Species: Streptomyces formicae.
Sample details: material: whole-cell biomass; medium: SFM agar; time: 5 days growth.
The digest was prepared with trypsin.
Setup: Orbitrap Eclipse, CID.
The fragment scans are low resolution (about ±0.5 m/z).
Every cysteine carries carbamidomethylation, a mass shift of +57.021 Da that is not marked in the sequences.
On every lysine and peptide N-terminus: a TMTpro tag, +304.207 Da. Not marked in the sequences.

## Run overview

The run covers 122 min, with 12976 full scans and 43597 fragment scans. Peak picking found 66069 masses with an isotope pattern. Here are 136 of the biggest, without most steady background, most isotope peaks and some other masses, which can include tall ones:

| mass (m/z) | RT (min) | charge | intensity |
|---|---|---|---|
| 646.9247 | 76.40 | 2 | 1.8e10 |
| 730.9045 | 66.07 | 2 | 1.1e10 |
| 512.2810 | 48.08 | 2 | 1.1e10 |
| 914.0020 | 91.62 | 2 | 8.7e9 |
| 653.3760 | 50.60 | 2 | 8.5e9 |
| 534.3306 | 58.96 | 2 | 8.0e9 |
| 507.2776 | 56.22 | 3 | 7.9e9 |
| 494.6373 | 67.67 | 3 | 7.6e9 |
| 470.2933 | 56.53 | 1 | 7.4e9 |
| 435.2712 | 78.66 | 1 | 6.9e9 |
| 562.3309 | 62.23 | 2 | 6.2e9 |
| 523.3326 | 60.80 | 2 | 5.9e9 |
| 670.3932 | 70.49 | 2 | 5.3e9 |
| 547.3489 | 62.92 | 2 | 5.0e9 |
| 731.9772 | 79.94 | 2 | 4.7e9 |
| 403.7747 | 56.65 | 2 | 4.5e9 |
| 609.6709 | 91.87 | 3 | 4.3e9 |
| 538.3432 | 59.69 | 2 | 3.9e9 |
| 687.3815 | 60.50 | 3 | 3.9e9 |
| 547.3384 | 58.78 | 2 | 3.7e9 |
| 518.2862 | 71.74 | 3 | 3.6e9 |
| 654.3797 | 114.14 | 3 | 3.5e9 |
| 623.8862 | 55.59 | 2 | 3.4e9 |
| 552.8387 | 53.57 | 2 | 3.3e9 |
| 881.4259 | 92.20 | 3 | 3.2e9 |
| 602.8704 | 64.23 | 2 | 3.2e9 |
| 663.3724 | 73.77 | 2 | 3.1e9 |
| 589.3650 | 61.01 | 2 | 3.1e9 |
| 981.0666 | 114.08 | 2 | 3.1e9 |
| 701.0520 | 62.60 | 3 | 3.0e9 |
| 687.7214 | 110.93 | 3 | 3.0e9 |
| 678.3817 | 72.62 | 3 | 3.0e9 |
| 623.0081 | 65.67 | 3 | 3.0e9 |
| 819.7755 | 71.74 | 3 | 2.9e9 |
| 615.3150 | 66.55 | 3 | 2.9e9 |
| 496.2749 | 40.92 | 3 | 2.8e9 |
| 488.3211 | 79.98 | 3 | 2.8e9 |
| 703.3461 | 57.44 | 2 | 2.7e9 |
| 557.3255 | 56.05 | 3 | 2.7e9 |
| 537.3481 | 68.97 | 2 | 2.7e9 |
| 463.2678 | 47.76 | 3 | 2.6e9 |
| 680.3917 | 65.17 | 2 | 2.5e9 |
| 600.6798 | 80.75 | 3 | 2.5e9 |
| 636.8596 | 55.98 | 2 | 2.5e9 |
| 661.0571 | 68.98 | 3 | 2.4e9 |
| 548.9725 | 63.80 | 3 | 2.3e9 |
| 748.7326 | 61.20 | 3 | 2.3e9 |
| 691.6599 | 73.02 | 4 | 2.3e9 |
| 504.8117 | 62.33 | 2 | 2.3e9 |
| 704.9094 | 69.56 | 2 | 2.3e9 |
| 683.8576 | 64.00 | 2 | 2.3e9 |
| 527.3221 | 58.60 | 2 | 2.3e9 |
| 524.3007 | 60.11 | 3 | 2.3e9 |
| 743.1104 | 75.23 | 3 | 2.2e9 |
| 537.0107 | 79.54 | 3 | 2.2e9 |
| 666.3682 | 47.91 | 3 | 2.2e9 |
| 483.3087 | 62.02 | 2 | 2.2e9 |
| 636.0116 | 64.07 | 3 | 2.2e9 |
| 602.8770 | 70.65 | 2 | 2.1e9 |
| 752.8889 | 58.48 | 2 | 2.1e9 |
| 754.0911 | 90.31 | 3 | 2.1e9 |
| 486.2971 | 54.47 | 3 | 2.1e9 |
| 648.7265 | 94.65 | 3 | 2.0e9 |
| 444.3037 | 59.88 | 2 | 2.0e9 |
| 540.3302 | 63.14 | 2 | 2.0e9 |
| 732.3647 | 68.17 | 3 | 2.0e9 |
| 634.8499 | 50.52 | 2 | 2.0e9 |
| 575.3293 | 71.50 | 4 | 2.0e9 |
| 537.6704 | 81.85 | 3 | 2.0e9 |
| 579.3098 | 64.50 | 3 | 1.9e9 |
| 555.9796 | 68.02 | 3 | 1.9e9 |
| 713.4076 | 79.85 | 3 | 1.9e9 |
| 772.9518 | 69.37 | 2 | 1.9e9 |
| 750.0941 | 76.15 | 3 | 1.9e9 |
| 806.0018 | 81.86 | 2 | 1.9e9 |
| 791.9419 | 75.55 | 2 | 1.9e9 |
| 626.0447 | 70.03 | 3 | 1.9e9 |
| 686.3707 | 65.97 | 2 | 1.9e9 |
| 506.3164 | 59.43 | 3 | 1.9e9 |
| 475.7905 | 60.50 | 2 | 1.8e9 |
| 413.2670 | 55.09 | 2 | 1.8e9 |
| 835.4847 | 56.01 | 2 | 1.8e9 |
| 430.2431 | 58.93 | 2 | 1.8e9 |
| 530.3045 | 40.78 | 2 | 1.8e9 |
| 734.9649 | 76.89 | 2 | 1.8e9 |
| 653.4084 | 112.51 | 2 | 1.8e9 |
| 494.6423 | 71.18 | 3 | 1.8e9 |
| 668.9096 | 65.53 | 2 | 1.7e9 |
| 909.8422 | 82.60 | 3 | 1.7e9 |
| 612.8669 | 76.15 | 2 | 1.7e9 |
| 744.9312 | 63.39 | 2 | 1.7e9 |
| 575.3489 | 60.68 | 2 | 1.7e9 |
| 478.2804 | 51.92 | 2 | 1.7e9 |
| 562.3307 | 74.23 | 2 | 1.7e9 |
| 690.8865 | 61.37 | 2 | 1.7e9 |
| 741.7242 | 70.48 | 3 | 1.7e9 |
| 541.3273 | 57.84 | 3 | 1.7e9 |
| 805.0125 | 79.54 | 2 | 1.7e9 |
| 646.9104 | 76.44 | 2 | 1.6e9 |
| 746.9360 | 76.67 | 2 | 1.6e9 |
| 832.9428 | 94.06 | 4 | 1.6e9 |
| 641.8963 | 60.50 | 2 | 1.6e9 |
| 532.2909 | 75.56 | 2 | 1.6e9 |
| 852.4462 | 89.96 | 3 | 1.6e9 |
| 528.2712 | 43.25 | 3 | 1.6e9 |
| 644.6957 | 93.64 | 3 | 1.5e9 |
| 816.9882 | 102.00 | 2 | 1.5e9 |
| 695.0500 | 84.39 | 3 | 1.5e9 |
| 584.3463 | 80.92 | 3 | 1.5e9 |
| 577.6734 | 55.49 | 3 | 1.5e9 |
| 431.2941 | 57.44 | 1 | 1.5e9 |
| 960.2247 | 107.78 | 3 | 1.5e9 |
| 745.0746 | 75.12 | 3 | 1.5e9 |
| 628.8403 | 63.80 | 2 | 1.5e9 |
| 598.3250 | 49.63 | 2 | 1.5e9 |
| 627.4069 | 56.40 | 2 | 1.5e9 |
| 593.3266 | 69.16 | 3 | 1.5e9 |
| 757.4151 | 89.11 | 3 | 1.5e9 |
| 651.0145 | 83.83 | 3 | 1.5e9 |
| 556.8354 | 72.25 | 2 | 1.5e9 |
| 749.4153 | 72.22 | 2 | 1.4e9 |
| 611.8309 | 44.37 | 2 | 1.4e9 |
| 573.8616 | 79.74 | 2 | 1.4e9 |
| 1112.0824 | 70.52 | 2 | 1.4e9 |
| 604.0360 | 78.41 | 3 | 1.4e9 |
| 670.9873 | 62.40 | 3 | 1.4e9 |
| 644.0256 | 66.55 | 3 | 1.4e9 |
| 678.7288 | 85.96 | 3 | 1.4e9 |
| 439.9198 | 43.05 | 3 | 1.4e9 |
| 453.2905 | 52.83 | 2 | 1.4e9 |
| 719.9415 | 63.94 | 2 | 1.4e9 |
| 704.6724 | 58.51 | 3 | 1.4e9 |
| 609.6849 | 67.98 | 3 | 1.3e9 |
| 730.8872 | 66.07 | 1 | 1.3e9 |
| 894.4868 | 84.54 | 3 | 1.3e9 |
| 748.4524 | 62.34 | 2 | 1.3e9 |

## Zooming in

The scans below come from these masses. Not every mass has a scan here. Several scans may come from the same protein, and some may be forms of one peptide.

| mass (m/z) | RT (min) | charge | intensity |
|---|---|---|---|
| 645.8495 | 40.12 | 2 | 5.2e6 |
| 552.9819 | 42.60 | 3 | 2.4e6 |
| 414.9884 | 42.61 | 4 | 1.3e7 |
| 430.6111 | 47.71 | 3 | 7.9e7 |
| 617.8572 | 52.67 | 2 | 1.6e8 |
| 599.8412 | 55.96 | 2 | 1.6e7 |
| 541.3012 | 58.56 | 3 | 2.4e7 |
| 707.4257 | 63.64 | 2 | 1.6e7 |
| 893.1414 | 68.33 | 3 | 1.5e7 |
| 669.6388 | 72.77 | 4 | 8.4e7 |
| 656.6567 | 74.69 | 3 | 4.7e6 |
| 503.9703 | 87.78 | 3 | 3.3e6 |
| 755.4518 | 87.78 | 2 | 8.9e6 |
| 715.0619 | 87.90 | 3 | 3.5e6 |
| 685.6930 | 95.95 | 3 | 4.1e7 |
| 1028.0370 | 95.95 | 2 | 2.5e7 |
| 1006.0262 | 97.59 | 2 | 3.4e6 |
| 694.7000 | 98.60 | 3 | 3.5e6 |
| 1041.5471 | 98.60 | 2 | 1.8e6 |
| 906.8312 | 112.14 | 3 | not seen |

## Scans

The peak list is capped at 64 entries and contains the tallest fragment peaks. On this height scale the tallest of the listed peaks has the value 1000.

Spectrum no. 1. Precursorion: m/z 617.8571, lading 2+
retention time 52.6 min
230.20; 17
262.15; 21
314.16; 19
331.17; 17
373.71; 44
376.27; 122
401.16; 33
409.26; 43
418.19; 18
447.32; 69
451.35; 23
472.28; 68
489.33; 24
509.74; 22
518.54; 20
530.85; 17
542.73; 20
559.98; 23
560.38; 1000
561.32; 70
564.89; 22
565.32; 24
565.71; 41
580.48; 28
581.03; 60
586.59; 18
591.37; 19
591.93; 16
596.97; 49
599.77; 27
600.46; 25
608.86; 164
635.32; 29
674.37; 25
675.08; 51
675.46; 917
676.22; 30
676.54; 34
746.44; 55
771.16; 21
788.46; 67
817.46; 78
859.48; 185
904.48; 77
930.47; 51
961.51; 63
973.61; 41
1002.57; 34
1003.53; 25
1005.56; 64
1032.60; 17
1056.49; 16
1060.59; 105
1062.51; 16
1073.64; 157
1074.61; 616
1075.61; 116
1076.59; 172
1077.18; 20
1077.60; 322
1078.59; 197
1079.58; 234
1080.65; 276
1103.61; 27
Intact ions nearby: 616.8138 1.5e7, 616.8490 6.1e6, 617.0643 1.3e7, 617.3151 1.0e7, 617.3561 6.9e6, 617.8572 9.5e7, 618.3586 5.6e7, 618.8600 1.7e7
Peak annotations:
y3: 331.17
b1: 376.27
y4-NH3: 401.16
b2: 447.32
y5-NH3: 472.28
y5: 489.33
b3 or y6: 560.38
prec-H2O(2+): 608.86
b4 or y7: 675.46
b5: 746.44
y8: 788.46
b6: 817.46
y9: 859.48
b7: 904.48
b8: 961.51
b9: 1060.59
Likeliest peptide: AALDAASGVR (confidence 0.99)
From: Hydride transferase 1 (KY5_0706, A0A291Q2M9)

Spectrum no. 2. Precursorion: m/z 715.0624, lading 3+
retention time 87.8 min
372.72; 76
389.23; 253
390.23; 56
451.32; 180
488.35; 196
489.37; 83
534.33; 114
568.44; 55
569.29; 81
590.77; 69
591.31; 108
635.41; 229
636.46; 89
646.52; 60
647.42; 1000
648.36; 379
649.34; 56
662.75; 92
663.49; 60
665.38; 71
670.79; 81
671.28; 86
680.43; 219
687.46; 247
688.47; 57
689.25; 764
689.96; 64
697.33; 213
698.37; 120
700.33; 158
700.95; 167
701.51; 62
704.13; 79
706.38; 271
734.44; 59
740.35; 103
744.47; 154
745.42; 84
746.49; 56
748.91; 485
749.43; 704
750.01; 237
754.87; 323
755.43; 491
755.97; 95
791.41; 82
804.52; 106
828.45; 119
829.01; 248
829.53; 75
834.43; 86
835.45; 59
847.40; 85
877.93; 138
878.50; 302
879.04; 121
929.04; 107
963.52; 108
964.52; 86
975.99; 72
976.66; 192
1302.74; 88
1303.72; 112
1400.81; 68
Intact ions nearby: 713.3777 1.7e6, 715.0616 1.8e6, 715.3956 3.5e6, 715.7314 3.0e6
Peak annotations:
b4(2+): 372.72
y3: 389.23
y3 isotope: 390.23
y4: 488.35
y4 isotope: 489.37
b7(2+): 534.33
b8(2+): 591.31
y5: 635.41
y5 isotope: 636.46
b9-H2O(2+): 646.52
b3: 647.42
b3 isotope: 648.36
y12(2+): 700.33
y6: 706.38
b4: 744.47
b4 isotope: 745.42
y13(2+): 748.91
b11(2+): 754.87
b12(2+): 828.45
y7: 834.43
y7 isotope: 835.45
b13(2+): 877.93
y8: 963.52
b15-H2O(2+): 975.99
y11: 1302.74
Likeliest peptide: VENPPPELEQAFVTIR (confidence 0.99)
From: histidine kinase (KY5_4261, A0A291QC45)

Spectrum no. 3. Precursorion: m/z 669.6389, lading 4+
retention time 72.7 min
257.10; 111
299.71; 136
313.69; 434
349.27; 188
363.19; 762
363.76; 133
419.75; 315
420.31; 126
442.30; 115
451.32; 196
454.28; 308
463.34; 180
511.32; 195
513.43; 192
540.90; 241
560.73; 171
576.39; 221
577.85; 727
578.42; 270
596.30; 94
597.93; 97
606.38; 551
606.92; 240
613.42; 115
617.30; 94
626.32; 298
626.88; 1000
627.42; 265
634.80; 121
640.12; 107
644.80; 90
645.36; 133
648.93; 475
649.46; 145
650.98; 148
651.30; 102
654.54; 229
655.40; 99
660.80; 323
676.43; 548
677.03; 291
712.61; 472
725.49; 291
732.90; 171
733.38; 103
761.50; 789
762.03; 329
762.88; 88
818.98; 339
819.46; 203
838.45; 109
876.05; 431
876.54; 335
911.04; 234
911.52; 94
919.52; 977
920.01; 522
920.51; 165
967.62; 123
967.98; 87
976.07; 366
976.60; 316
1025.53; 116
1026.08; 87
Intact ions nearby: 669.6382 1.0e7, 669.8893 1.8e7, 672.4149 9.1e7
Peak annotations:
b3(2+): 313.69
b4(2+): 363.19
b5(2+): 419.75
b1: 442.30
b6(2+): 463.34
b2: 513.43
y8(2+): 576.39
b8(2+): 577.85
b9(2+): 606.38
b3: 626.32
y9(2+): 626.88
y16(3+): 651.30
y10(2+): 676.43
b11(2+): 712.61
b4: 725.49
y11(2+): 732.90
y12(2+): 761.50
y13(2+): 818.98
b5: 838.45
y14(2+): 876.05
y15(2+): 919.52
y16(2+): 976.07
y17(2+): 1025.53
Likeliest peptide: HALVLSNDGLVTAASSDLKR (confidence 0.99)
From: Roadblock/LAMTOR2 domain-containing protein (KY5_0534c, A0A291Q1T4)

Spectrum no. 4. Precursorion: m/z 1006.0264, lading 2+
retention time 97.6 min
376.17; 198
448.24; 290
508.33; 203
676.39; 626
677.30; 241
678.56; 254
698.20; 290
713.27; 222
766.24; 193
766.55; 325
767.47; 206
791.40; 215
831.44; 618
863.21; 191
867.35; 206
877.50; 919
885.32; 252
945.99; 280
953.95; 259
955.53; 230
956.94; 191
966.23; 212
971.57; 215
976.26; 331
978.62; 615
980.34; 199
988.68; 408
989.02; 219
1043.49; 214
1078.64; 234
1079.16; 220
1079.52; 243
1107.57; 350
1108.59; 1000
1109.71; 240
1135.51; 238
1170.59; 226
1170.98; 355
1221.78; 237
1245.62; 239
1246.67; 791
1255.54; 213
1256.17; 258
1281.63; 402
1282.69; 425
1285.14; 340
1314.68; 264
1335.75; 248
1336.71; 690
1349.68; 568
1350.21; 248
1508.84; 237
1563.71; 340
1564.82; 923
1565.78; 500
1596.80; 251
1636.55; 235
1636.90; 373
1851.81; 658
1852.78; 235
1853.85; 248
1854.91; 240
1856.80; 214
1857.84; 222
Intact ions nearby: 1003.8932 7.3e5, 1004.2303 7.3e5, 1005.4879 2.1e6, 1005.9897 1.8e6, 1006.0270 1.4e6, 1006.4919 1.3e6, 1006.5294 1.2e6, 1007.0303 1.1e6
Peak annotations:
b1: 376.17
y5: 676.39
y5 isotope: 677.30
b5: 766.55
b5 isotope: 767.47
y6: 791.40
a6: 867.35
b6-H2O: 877.50
b8: 1107.57
y10: 1245.62
b10: 1335.75
y13: 1564.82
y13 isotope: 1565.78
Likeliest peptide: AAGFDEVILDVSWER (confidence 0.60) / another sequence or form (confidence 0.40)
From: Hydride transferase 1 (KY5_0706, A0A291Q2M9), if the peptide is right

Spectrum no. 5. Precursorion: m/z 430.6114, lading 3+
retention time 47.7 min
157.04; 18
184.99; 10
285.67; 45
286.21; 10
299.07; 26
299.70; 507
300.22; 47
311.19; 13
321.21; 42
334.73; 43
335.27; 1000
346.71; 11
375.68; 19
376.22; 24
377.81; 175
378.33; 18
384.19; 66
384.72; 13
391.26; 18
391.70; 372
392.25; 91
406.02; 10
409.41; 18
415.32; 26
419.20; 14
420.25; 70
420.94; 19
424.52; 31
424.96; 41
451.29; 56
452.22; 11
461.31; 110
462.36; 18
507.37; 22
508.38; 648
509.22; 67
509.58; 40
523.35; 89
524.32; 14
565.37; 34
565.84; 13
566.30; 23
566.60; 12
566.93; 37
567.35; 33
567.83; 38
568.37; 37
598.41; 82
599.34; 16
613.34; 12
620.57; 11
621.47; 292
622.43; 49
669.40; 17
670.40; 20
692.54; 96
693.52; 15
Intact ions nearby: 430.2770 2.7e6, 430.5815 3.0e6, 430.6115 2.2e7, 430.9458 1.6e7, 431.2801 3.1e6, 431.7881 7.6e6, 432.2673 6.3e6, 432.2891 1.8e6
Peak annotations:
b3(2+): 299.70
b4(2+): 335.27
b5(2+): 391.70
y5(2+): 415.32
b6(2+): 420.25
y1: 451.29
y1 isotope: 452.22
b2: 461.31
b2 isotope: 462.36
y2: 508.38
y2 isotope: 509.22
b3: 598.41
b3 isotope: 599.34
y3: 621.47
y3 isotope: 622.43
y4: 692.54
y4 isotope: 693.52
Likeliest peptide: GVHAIGK (confidence 0.99)
From: Phosphoribosyl-ATP pyrophosphatase (hisE, A0A291Q3X5)

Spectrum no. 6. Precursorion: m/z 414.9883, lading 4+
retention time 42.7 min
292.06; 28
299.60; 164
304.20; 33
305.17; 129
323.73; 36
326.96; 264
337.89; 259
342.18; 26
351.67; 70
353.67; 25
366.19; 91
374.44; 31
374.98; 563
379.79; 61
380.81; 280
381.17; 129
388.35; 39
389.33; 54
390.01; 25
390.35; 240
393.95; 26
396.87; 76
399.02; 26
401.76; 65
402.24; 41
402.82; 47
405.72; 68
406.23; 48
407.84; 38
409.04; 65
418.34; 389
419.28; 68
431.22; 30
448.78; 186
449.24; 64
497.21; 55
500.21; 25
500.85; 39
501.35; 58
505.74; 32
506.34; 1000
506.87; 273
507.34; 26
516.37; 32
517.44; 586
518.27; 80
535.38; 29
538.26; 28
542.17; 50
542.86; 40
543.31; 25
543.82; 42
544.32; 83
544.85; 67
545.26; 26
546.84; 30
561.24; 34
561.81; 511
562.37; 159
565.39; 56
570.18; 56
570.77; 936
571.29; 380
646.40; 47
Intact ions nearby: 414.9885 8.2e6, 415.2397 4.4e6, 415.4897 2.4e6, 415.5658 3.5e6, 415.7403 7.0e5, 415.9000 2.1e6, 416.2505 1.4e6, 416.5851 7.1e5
Peak annotations:
y6(3+): 299.60
y8(3+) or b4(2+): 381.17
a1: 390.35
b1: 418.34
b1 isotope: 419.28
y6(2+): 448.78
y7(2+): 506.34
b2: 517.44
b2 isotope: 518.27
y3: 565.39
y8(2+): 570.77
b3: 646.40
Likeliest peptide: LVEDGHHGGK (confidence 0.98)
From: K(+)-insensitive pyrophosphate-energized proton pump (hppA, A0A291QC56)

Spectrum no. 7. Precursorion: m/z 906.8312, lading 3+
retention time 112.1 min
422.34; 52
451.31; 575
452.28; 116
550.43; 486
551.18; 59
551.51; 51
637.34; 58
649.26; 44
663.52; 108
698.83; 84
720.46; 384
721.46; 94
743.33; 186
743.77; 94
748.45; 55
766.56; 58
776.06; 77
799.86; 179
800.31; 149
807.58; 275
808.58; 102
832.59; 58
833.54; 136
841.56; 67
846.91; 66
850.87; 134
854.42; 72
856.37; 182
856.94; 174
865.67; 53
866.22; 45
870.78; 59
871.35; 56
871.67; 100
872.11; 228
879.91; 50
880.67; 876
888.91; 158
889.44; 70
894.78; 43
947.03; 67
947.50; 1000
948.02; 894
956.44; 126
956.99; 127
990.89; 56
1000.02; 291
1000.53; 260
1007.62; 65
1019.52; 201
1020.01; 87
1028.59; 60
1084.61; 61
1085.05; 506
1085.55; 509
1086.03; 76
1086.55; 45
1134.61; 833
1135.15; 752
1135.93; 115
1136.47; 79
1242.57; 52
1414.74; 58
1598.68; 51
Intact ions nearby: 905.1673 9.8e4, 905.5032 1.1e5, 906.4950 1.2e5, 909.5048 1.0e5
Peak annotations:
y1: 451.31
y2: 550.43
y3: 663.52
b9-H2O(2+): 698.83
y4: 720.46
y4 isotope: 721.46
b10(2+): 743.33
b11(2+): 799.86
y5: 807.58
y5 isotope: 808.58
b12(2+): 856.37
y15(2+): 948.02
b14(2+): 956.44
b15(2+): 1000.02
y7: 1007.62
b16-H2O(2+): 1019.52
b16(2+): 1028.59
b17(2+): 1085.05
b9: 1414.74
b11: 1598.68
Likeliest peptide: FEEDEMETVALLTVSGLVK (confidence 0.99)
From: Carrier domain-containing protein (KY5_6716, A0A291QJT8)

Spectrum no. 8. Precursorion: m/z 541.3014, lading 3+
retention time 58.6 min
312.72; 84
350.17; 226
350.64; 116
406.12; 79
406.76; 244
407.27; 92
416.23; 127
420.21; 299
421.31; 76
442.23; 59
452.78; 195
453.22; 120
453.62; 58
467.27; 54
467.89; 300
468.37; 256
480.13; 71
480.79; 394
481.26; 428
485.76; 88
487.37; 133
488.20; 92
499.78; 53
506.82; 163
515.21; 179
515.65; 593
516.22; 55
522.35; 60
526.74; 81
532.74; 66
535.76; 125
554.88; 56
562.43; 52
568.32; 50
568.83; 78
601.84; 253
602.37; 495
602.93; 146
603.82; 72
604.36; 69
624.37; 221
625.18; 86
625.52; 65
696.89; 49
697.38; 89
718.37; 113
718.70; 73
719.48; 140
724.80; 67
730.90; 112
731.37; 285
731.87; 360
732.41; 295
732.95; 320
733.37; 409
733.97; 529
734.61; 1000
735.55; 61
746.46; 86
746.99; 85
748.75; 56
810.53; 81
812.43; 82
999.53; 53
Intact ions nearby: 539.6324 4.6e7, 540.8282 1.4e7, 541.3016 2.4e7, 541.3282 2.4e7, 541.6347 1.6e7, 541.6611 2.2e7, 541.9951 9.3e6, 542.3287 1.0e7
Peak annotations:
y6(2+): 312.72
b3(2+): 350.17
b4(2+): 406.76
y4: 416.23
b1: 442.23
y5: 487.37
b5(2+): 499.78
y9(2+): 526.74
b6(2+): 568.32
y6: 624.37
y6 isotope: 625.18
y7: 810.53
b4: 812.43
Likeliest peptide: HEQLWHALGAR (confidence 0.85) / another sequence or form (confidence 0.15)
From: 1,4-alpha-glucan branching enzyme GlgB (glgB, A0A291QGH9)

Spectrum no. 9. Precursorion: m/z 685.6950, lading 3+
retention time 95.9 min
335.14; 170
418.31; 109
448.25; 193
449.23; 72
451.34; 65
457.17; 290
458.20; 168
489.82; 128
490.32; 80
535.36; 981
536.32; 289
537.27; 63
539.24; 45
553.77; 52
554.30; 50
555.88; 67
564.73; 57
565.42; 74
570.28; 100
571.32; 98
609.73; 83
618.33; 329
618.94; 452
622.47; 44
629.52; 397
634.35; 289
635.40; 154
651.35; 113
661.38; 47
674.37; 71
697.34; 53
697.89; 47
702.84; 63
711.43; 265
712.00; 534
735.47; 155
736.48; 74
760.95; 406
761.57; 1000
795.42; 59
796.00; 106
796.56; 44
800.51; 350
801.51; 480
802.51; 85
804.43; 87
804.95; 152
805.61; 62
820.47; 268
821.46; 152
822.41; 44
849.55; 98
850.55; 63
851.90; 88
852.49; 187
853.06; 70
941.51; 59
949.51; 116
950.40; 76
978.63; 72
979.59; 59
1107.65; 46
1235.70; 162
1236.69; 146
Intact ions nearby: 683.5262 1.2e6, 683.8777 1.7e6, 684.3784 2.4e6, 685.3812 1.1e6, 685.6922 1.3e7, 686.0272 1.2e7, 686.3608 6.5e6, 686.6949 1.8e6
Peak annotations:
y2: 335.14
b1: 418.31
y3: 448.25
y3 isotope: 449.23
b6(2+): 489.82
y4: 535.36
y4 isotope: 536.32
y8(2+): 539.24
b7(2+): 553.77
b2: 565.42
b8(2+): 618.33
b3: 622.47
y5: 634.35
y5 isotope: 635.40
b9(2+): 711.43
b4: 735.47
b4 isotope: 736.48
b10(2+): 760.95
b11-H2O(2+): 795.42
b11(2+): 804.43
y6: 820.47
y6 isotope: 821.46
b5: 849.55
b5 isotope: 850.55
b12-H2O(2+): 851.90
y7: 949.51
y7 isotope: 950.40
b6: 978.63
b8: 1235.70
b8 isotope: 1236.69
Likeliest peptide: LFGLNEQEWVSLCR (confidence 0.99)
From: DNA-binding protein (KY5_0337, A0A291Q1I0)

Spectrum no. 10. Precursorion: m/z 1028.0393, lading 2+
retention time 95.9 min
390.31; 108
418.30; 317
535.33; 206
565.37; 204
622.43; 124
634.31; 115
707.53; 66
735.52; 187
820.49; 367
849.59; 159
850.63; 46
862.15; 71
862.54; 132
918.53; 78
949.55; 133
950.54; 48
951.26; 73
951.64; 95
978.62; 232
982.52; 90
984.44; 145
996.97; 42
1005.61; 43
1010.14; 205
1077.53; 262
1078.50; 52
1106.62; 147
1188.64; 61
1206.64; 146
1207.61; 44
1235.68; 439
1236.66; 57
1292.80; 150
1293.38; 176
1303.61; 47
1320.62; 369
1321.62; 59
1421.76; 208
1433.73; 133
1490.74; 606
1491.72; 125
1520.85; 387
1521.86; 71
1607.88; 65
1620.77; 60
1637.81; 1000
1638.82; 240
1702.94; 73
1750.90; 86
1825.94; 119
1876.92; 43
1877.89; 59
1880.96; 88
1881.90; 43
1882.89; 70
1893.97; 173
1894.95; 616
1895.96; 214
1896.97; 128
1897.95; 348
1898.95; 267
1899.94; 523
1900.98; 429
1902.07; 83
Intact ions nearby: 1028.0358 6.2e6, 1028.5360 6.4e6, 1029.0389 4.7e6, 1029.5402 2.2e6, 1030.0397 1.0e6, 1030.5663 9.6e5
Same neutral mass as scan 9, at another charge and at about the same time. Recurring here: scan 9's b4, b5, b6, b8, y4, y5, y6 and y7.
Peak annotations:
a1: 390.31
b1: 418.30
y4: 535.33
b2: 565.37
b3: 622.43
y5: 634.31
a4: 707.53
b4: 735.52
y6: 820.49
b5: 849.59
b5 isotope: 850.63
y7: 949.55
b6: 978.62
y8: 1077.53
y8 isotope: 1078.50
b7: 1106.62
y9-H2O: 1188.64
y9: 1206.64
y9 isotope: 1207.61
b8: 1235.68
b8 isotope: 1236.66
y10-NH3: 1303.61
y10: 1320.62
y10 isotope: 1321.62
b9: 1421.76
y11: 1433.73
y12: 1490.74
y12 isotope: 1491.72
b10: 1520.85
b10 isotope: 1521.86
b11: 1607.88
y13-NH3: 1620.77
y13: 1637.81
y13 isotope: 1638.82
b12-H2O: 1702.94
b13: 1880.96
b13 isotope: 1881.90
Likeliest peptide: LFGLNEQEWVSLCR (confidence 0.99)
From: DNA-binding protein (KY5_0337, A0A291Q1I0)

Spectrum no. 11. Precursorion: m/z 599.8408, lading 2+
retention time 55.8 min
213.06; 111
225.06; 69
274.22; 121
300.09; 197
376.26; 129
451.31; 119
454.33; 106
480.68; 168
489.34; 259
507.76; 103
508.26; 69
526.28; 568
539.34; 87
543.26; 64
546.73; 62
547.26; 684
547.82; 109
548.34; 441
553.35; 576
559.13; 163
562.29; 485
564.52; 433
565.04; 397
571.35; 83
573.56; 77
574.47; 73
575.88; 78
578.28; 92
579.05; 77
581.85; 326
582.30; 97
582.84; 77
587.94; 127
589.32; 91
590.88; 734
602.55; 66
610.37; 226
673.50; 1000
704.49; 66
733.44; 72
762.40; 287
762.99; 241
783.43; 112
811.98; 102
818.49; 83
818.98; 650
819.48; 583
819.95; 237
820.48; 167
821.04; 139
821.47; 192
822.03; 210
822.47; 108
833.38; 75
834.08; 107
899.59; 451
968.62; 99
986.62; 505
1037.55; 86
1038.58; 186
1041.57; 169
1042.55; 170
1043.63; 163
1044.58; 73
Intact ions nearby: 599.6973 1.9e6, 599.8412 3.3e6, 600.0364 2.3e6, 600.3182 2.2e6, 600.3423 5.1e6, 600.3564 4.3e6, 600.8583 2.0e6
Peak annotations:
y2: 213.06
y3: 300.09
b1: 376.26
b2: 489.34
y5-H2O: 508.26
y5: 526.28
b8(2+): 562.29
prec-H2O(2+): 590.88
b3: 602.55
b4: 673.50
b6: 899.59
b7-H2O: 968.62
b7: 986.62
Likeliest peptide: ALIAPESHG (confidence 0.99)
From: DNA-binding protein (KY5_0337, A0A291Q1I0)

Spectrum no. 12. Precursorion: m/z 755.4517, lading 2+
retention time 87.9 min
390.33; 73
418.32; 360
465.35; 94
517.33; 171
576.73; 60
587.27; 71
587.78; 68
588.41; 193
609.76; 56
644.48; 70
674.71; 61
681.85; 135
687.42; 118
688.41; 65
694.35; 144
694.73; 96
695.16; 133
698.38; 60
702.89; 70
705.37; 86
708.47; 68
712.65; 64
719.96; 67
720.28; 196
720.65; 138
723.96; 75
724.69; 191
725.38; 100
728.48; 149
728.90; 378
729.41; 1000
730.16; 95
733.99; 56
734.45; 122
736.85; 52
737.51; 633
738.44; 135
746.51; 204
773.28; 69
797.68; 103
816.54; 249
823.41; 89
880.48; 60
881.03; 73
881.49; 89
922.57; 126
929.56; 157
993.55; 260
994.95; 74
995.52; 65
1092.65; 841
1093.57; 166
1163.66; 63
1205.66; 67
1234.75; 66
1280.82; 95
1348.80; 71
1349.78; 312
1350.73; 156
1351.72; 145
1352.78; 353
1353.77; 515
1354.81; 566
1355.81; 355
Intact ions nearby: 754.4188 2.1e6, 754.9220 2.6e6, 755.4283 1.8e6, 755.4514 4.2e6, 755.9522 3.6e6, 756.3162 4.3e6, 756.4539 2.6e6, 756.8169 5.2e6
Peak annotations:
a1: 390.33
b1 or y4: 418.32
b2: 517.33
b3: 588.41
b4: 687.42
b4 isotope: 688.41
y6: 694.35
prec-H2O(2+): 746.51
b5: 816.54
y7: 823.41
y8: 922.57
b6: 929.56
y9: 993.55
y10: 1092.65
y10 isotope: 1093.57
b8: 1163.66
b9: 1234.75
Likeliest peptide: IVAVELYAATR (confidence 0.99)
From: Histidine ammonia-lyase (hutH, A0A291QF73)

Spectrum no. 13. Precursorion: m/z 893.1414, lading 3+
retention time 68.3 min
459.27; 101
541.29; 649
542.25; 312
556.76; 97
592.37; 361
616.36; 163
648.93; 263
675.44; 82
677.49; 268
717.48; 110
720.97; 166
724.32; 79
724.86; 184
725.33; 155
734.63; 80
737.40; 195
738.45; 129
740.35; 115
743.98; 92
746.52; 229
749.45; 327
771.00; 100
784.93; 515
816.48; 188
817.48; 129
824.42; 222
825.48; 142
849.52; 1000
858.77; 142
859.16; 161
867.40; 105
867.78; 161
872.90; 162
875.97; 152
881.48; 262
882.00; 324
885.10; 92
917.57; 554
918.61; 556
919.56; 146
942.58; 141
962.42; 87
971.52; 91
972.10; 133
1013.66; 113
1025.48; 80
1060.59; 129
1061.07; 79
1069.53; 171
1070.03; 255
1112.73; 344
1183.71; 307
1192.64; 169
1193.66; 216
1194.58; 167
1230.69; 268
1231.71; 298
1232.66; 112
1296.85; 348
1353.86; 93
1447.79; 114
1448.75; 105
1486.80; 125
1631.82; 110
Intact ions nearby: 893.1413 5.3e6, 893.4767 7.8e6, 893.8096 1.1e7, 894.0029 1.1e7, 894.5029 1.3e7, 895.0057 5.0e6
Peak annotations:
y5: 541.29
y5 isotope: 542.25
b4: 717.48
y15(2+): 724.86
b12-H2O(2+): 734.63
y7: 737.40
b5: 816.48
b5 isotope: 817.48
y8: 824.42
y8 isotope: 825.48
b6: 917.57
b16-H2O(2+): 918.61
y20-H2O(2+): 972.10
y12: 1192.64
b9: 1230.69
y15: 1447.79
y15 isotope: 1448.75
Likeliest peptide: NVAQVTPDTPGTPASLSPVPGPDR (confidence 0.90)
From: 1,4-alpha-glucan branching enzyme GlgB (glgB, A0A291QGH9)

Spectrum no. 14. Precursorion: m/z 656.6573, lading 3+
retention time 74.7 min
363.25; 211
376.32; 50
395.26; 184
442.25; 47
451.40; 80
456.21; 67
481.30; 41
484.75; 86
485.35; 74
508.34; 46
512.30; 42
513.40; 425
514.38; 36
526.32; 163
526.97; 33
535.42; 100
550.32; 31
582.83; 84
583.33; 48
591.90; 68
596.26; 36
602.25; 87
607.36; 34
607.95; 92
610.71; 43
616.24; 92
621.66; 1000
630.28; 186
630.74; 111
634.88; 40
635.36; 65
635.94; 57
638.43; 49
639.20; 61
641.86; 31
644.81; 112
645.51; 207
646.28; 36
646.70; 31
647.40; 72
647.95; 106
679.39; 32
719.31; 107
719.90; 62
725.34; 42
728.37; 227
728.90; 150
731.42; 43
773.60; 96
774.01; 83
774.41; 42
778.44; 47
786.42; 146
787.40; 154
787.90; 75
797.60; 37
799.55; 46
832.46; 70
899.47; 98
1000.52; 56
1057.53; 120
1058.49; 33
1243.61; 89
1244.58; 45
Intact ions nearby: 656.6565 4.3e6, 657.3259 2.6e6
Peak annotations:
b4(2+): 363.25
b1: 376.32
y3: 395.26
b6(2+): 484.75
a2: 485.35
b2: 513.40
b2 isotope: 514.38
b7-H2O(2+): 526.32
b7(2+): 535.42
b8-H2O(2+): 582.83
b8(2+): 591.90
b9-H2O(2+): 647.40
b4: 725.34
y12(2+): 728.37
b11-H2O(2+): 778.44
y6: 786.42
b11(2+): 787.40
y7: 899.47
y8: 1000.52
y9: 1057.53
y9 isotope: 1058.49
y10: 1243.61
y10 isotope: 1244.58
Likeliest peptide: AHPDWGTLEFDYGR (confidence 0.99)
From: 1,4-alpha-glucan branching enzyme GlgB (glgB, A0A291QGH9)

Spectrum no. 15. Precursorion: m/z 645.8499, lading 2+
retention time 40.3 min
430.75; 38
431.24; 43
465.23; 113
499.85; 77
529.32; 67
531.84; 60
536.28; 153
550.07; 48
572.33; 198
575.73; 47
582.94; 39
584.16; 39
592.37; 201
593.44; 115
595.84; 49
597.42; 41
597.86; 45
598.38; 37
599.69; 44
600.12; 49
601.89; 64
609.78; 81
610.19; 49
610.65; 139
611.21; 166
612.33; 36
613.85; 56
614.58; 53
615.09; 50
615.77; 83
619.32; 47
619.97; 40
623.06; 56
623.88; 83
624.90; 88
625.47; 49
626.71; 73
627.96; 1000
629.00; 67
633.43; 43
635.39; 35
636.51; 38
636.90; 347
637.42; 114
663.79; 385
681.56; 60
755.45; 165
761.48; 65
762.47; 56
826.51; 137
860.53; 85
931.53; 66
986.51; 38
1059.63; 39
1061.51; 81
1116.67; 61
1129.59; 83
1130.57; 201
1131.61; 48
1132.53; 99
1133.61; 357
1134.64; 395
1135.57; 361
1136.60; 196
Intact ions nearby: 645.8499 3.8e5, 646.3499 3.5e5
Peak annotations:
y5: 431.24
b1: 465.23
b2: 536.28
b3: 633.43
prec-H2O(2+): 636.90
y8: 755.45
b4: 761.48
y9: 826.51
b5: 860.53
b6: 931.53
b8: 1059.63
b9: 1116.67
Likeliest peptide: CAPQVAGAGR (confidence 0.99)
From: Histidine ammonia-lyase (hutH, A0A291QF73)

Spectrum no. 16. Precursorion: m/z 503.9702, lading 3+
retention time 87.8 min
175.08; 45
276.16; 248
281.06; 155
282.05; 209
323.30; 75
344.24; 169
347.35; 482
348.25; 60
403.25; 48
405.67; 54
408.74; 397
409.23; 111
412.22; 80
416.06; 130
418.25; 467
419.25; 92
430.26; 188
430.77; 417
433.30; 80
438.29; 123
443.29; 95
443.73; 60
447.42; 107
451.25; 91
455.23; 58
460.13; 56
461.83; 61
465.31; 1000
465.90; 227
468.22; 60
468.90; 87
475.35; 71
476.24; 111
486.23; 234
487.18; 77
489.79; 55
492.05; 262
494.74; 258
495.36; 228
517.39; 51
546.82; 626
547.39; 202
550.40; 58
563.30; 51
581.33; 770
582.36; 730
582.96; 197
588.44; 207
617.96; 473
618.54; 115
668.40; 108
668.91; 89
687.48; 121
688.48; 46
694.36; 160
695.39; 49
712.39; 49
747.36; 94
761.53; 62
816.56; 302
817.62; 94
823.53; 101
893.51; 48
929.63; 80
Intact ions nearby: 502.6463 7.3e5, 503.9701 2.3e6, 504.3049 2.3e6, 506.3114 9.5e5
Same neutral mass as scan 12, at another charge and at about the same time. The peaks in common include that scan's b2, b3, b4, b5, b6, y6 and y7.
Peak annotations:
y1: 175.08
y2: 276.16
y3: 347.35
y7-H2O(2+): 403.25
b5(2+): 408.74
y7(2+): 412.22
y4: 418.25
y4 isotope: 419.25
y8(2+): 461.83
b6(2+): 465.31
b2: 517.39
y10(2+) or b7(2+): 546.82
y5-H2O: 563.30
y5: 581.33
b3: 588.44
b9(2+): 617.96
b10(2+): 668.40
b4: 687.48
b4 isotope: 688.48
y6: 694.36
y6 isotope: 695.39
b5: 816.56
b5 isotope: 817.62
y7: 823.53
b6: 929.63
Likeliest peptide: IVAVELYAATR (confidence 0.99)
From: Histidine ammonia-lyase (hutH, A0A291QF73)

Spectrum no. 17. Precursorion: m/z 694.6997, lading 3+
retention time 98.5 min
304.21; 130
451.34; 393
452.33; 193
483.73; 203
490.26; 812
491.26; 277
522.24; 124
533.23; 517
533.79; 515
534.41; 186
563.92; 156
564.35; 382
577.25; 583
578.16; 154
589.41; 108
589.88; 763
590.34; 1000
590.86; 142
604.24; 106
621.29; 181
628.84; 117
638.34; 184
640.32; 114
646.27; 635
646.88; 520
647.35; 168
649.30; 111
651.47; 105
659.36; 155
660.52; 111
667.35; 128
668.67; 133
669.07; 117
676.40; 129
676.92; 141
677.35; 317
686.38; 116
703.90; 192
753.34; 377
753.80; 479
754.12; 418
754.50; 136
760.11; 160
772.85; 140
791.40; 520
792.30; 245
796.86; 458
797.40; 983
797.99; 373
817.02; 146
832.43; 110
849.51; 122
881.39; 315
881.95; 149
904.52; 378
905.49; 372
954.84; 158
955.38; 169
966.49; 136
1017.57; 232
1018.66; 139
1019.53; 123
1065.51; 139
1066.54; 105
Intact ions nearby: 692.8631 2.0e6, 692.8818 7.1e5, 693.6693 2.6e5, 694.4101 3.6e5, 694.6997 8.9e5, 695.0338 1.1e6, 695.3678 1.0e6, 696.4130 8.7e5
Peak annotations:
y2: 304.21
y3: 490.26
y3 isotope: 491.26
b8(2+): 533.23
y4: 577.25
y4 isotope: 578.16
b9(2+): 589.88
b10(2+): 646.27
y5-NH3: 659.36
y5: 676.40
b11(2+): 703.90
b12(2+): 753.34
y6: 791.40
y6 isotope: 792.30
b13(2+): 797.40
y7: 904.52
b15(2+): 954.84
b7: 966.49
y8: 1017.57
y8 isotope: 1018.66
b8: 1065.51
b8 isotope: 1066.54
Likeliest peptide: AAAGFDEVILDVSWER (confidence 0.99)
From: Hydride transferase 1 (KY5_0706, A0A291Q2M9)

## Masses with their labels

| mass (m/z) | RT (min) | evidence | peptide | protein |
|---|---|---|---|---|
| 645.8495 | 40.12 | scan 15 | CAPQVAGAGR | hutH |
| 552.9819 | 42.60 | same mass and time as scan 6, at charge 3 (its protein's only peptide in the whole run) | LVEDGHHGGK | hppA (rests on one peptide) |
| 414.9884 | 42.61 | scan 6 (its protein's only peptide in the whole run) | LVEDGHHGGK | hppA (rests on one peptide) |
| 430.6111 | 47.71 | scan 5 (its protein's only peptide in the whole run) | GVHAIGK | hisE (rests on one peptide) |
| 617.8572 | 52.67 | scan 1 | AALDAASGVR | Hydride transferase 1 (A0A291Q2M9) |
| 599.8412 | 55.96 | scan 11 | ALIAPESHG | DNA-binding protein (A0A291Q1I0) |
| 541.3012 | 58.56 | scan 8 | HEQLWHALGAR | glgB |
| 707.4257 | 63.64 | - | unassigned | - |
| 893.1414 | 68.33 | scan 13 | NVAQVTPDTPGTPASLSPVPGPDR | glgB |
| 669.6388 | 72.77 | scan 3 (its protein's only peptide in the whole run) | HALVLSNDGLVTAASSDLKR | Roadblock/LAMTOR2 domain-containing protein (A0A291Q1T4) (rests on one peptide) |
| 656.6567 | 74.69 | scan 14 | AHPDWGTLEFDYGR | glgB |
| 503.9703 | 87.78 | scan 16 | IVAVELYAATR | hutH |
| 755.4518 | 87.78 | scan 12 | IVAVELYAATR | hutH |
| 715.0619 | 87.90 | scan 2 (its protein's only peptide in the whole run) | VENPPPELEQAFVTIR | histidine kinase (A0A291QC45) (rests on one peptide) |
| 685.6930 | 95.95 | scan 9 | LFGLNEQEWVSLCR | DNA-binding protein (A0A291Q1I0) |
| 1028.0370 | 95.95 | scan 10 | LFGLNEQEWVSLCR | DNA-binding protein (A0A291Q1I0) |
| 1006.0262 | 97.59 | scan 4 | AAGFDEVILDVSWER (uncertain) | Hydride transferase 1 (A0A291Q2M9), if the peptide is right |
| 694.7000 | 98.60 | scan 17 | AAAGFDEVILDVSWER | Hydride transferase 1 (A0A291Q2M9) |
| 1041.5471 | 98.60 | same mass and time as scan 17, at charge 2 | AAAGFDEVILDVSWER | Hydride transferase 1 (A0A291Q2M9) |
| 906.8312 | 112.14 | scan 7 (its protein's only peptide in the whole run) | FEEDEMETVALLTVSGLVK | Carrier domain-containing protein (A0A291QJT8) (rests on one peptide) |

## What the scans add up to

- Scans 1 and 17: 2 peptides of Hydride transferase 1 (KY5_0706, A0A291Q2M9). These scans cover residues 264-279 and 289-298 of its 305 residues. Scan 4 may belong here too.
- Scans 8, 13 and 14: 3 peptides of 1,4-alpha-glucan branching enzyme GlgB (glgB, A0A291QGH9). These scans cover residues 119-142, 246-256 and 491-504 of its 866 residues.
- Scans 9, 10 and 11: 2 peptides of DNA-binding protein (KY5_0337, A0A291Q1I0). These scans cover residues 15-23 and 75-88 of its 273 residues.
- Scans 12, 15 and 16: 2 peptides of Histidine ammonia-lyase (hutH, A0A291QF73). These scans cover residues 303-312 and 456-466 of its 529 residues.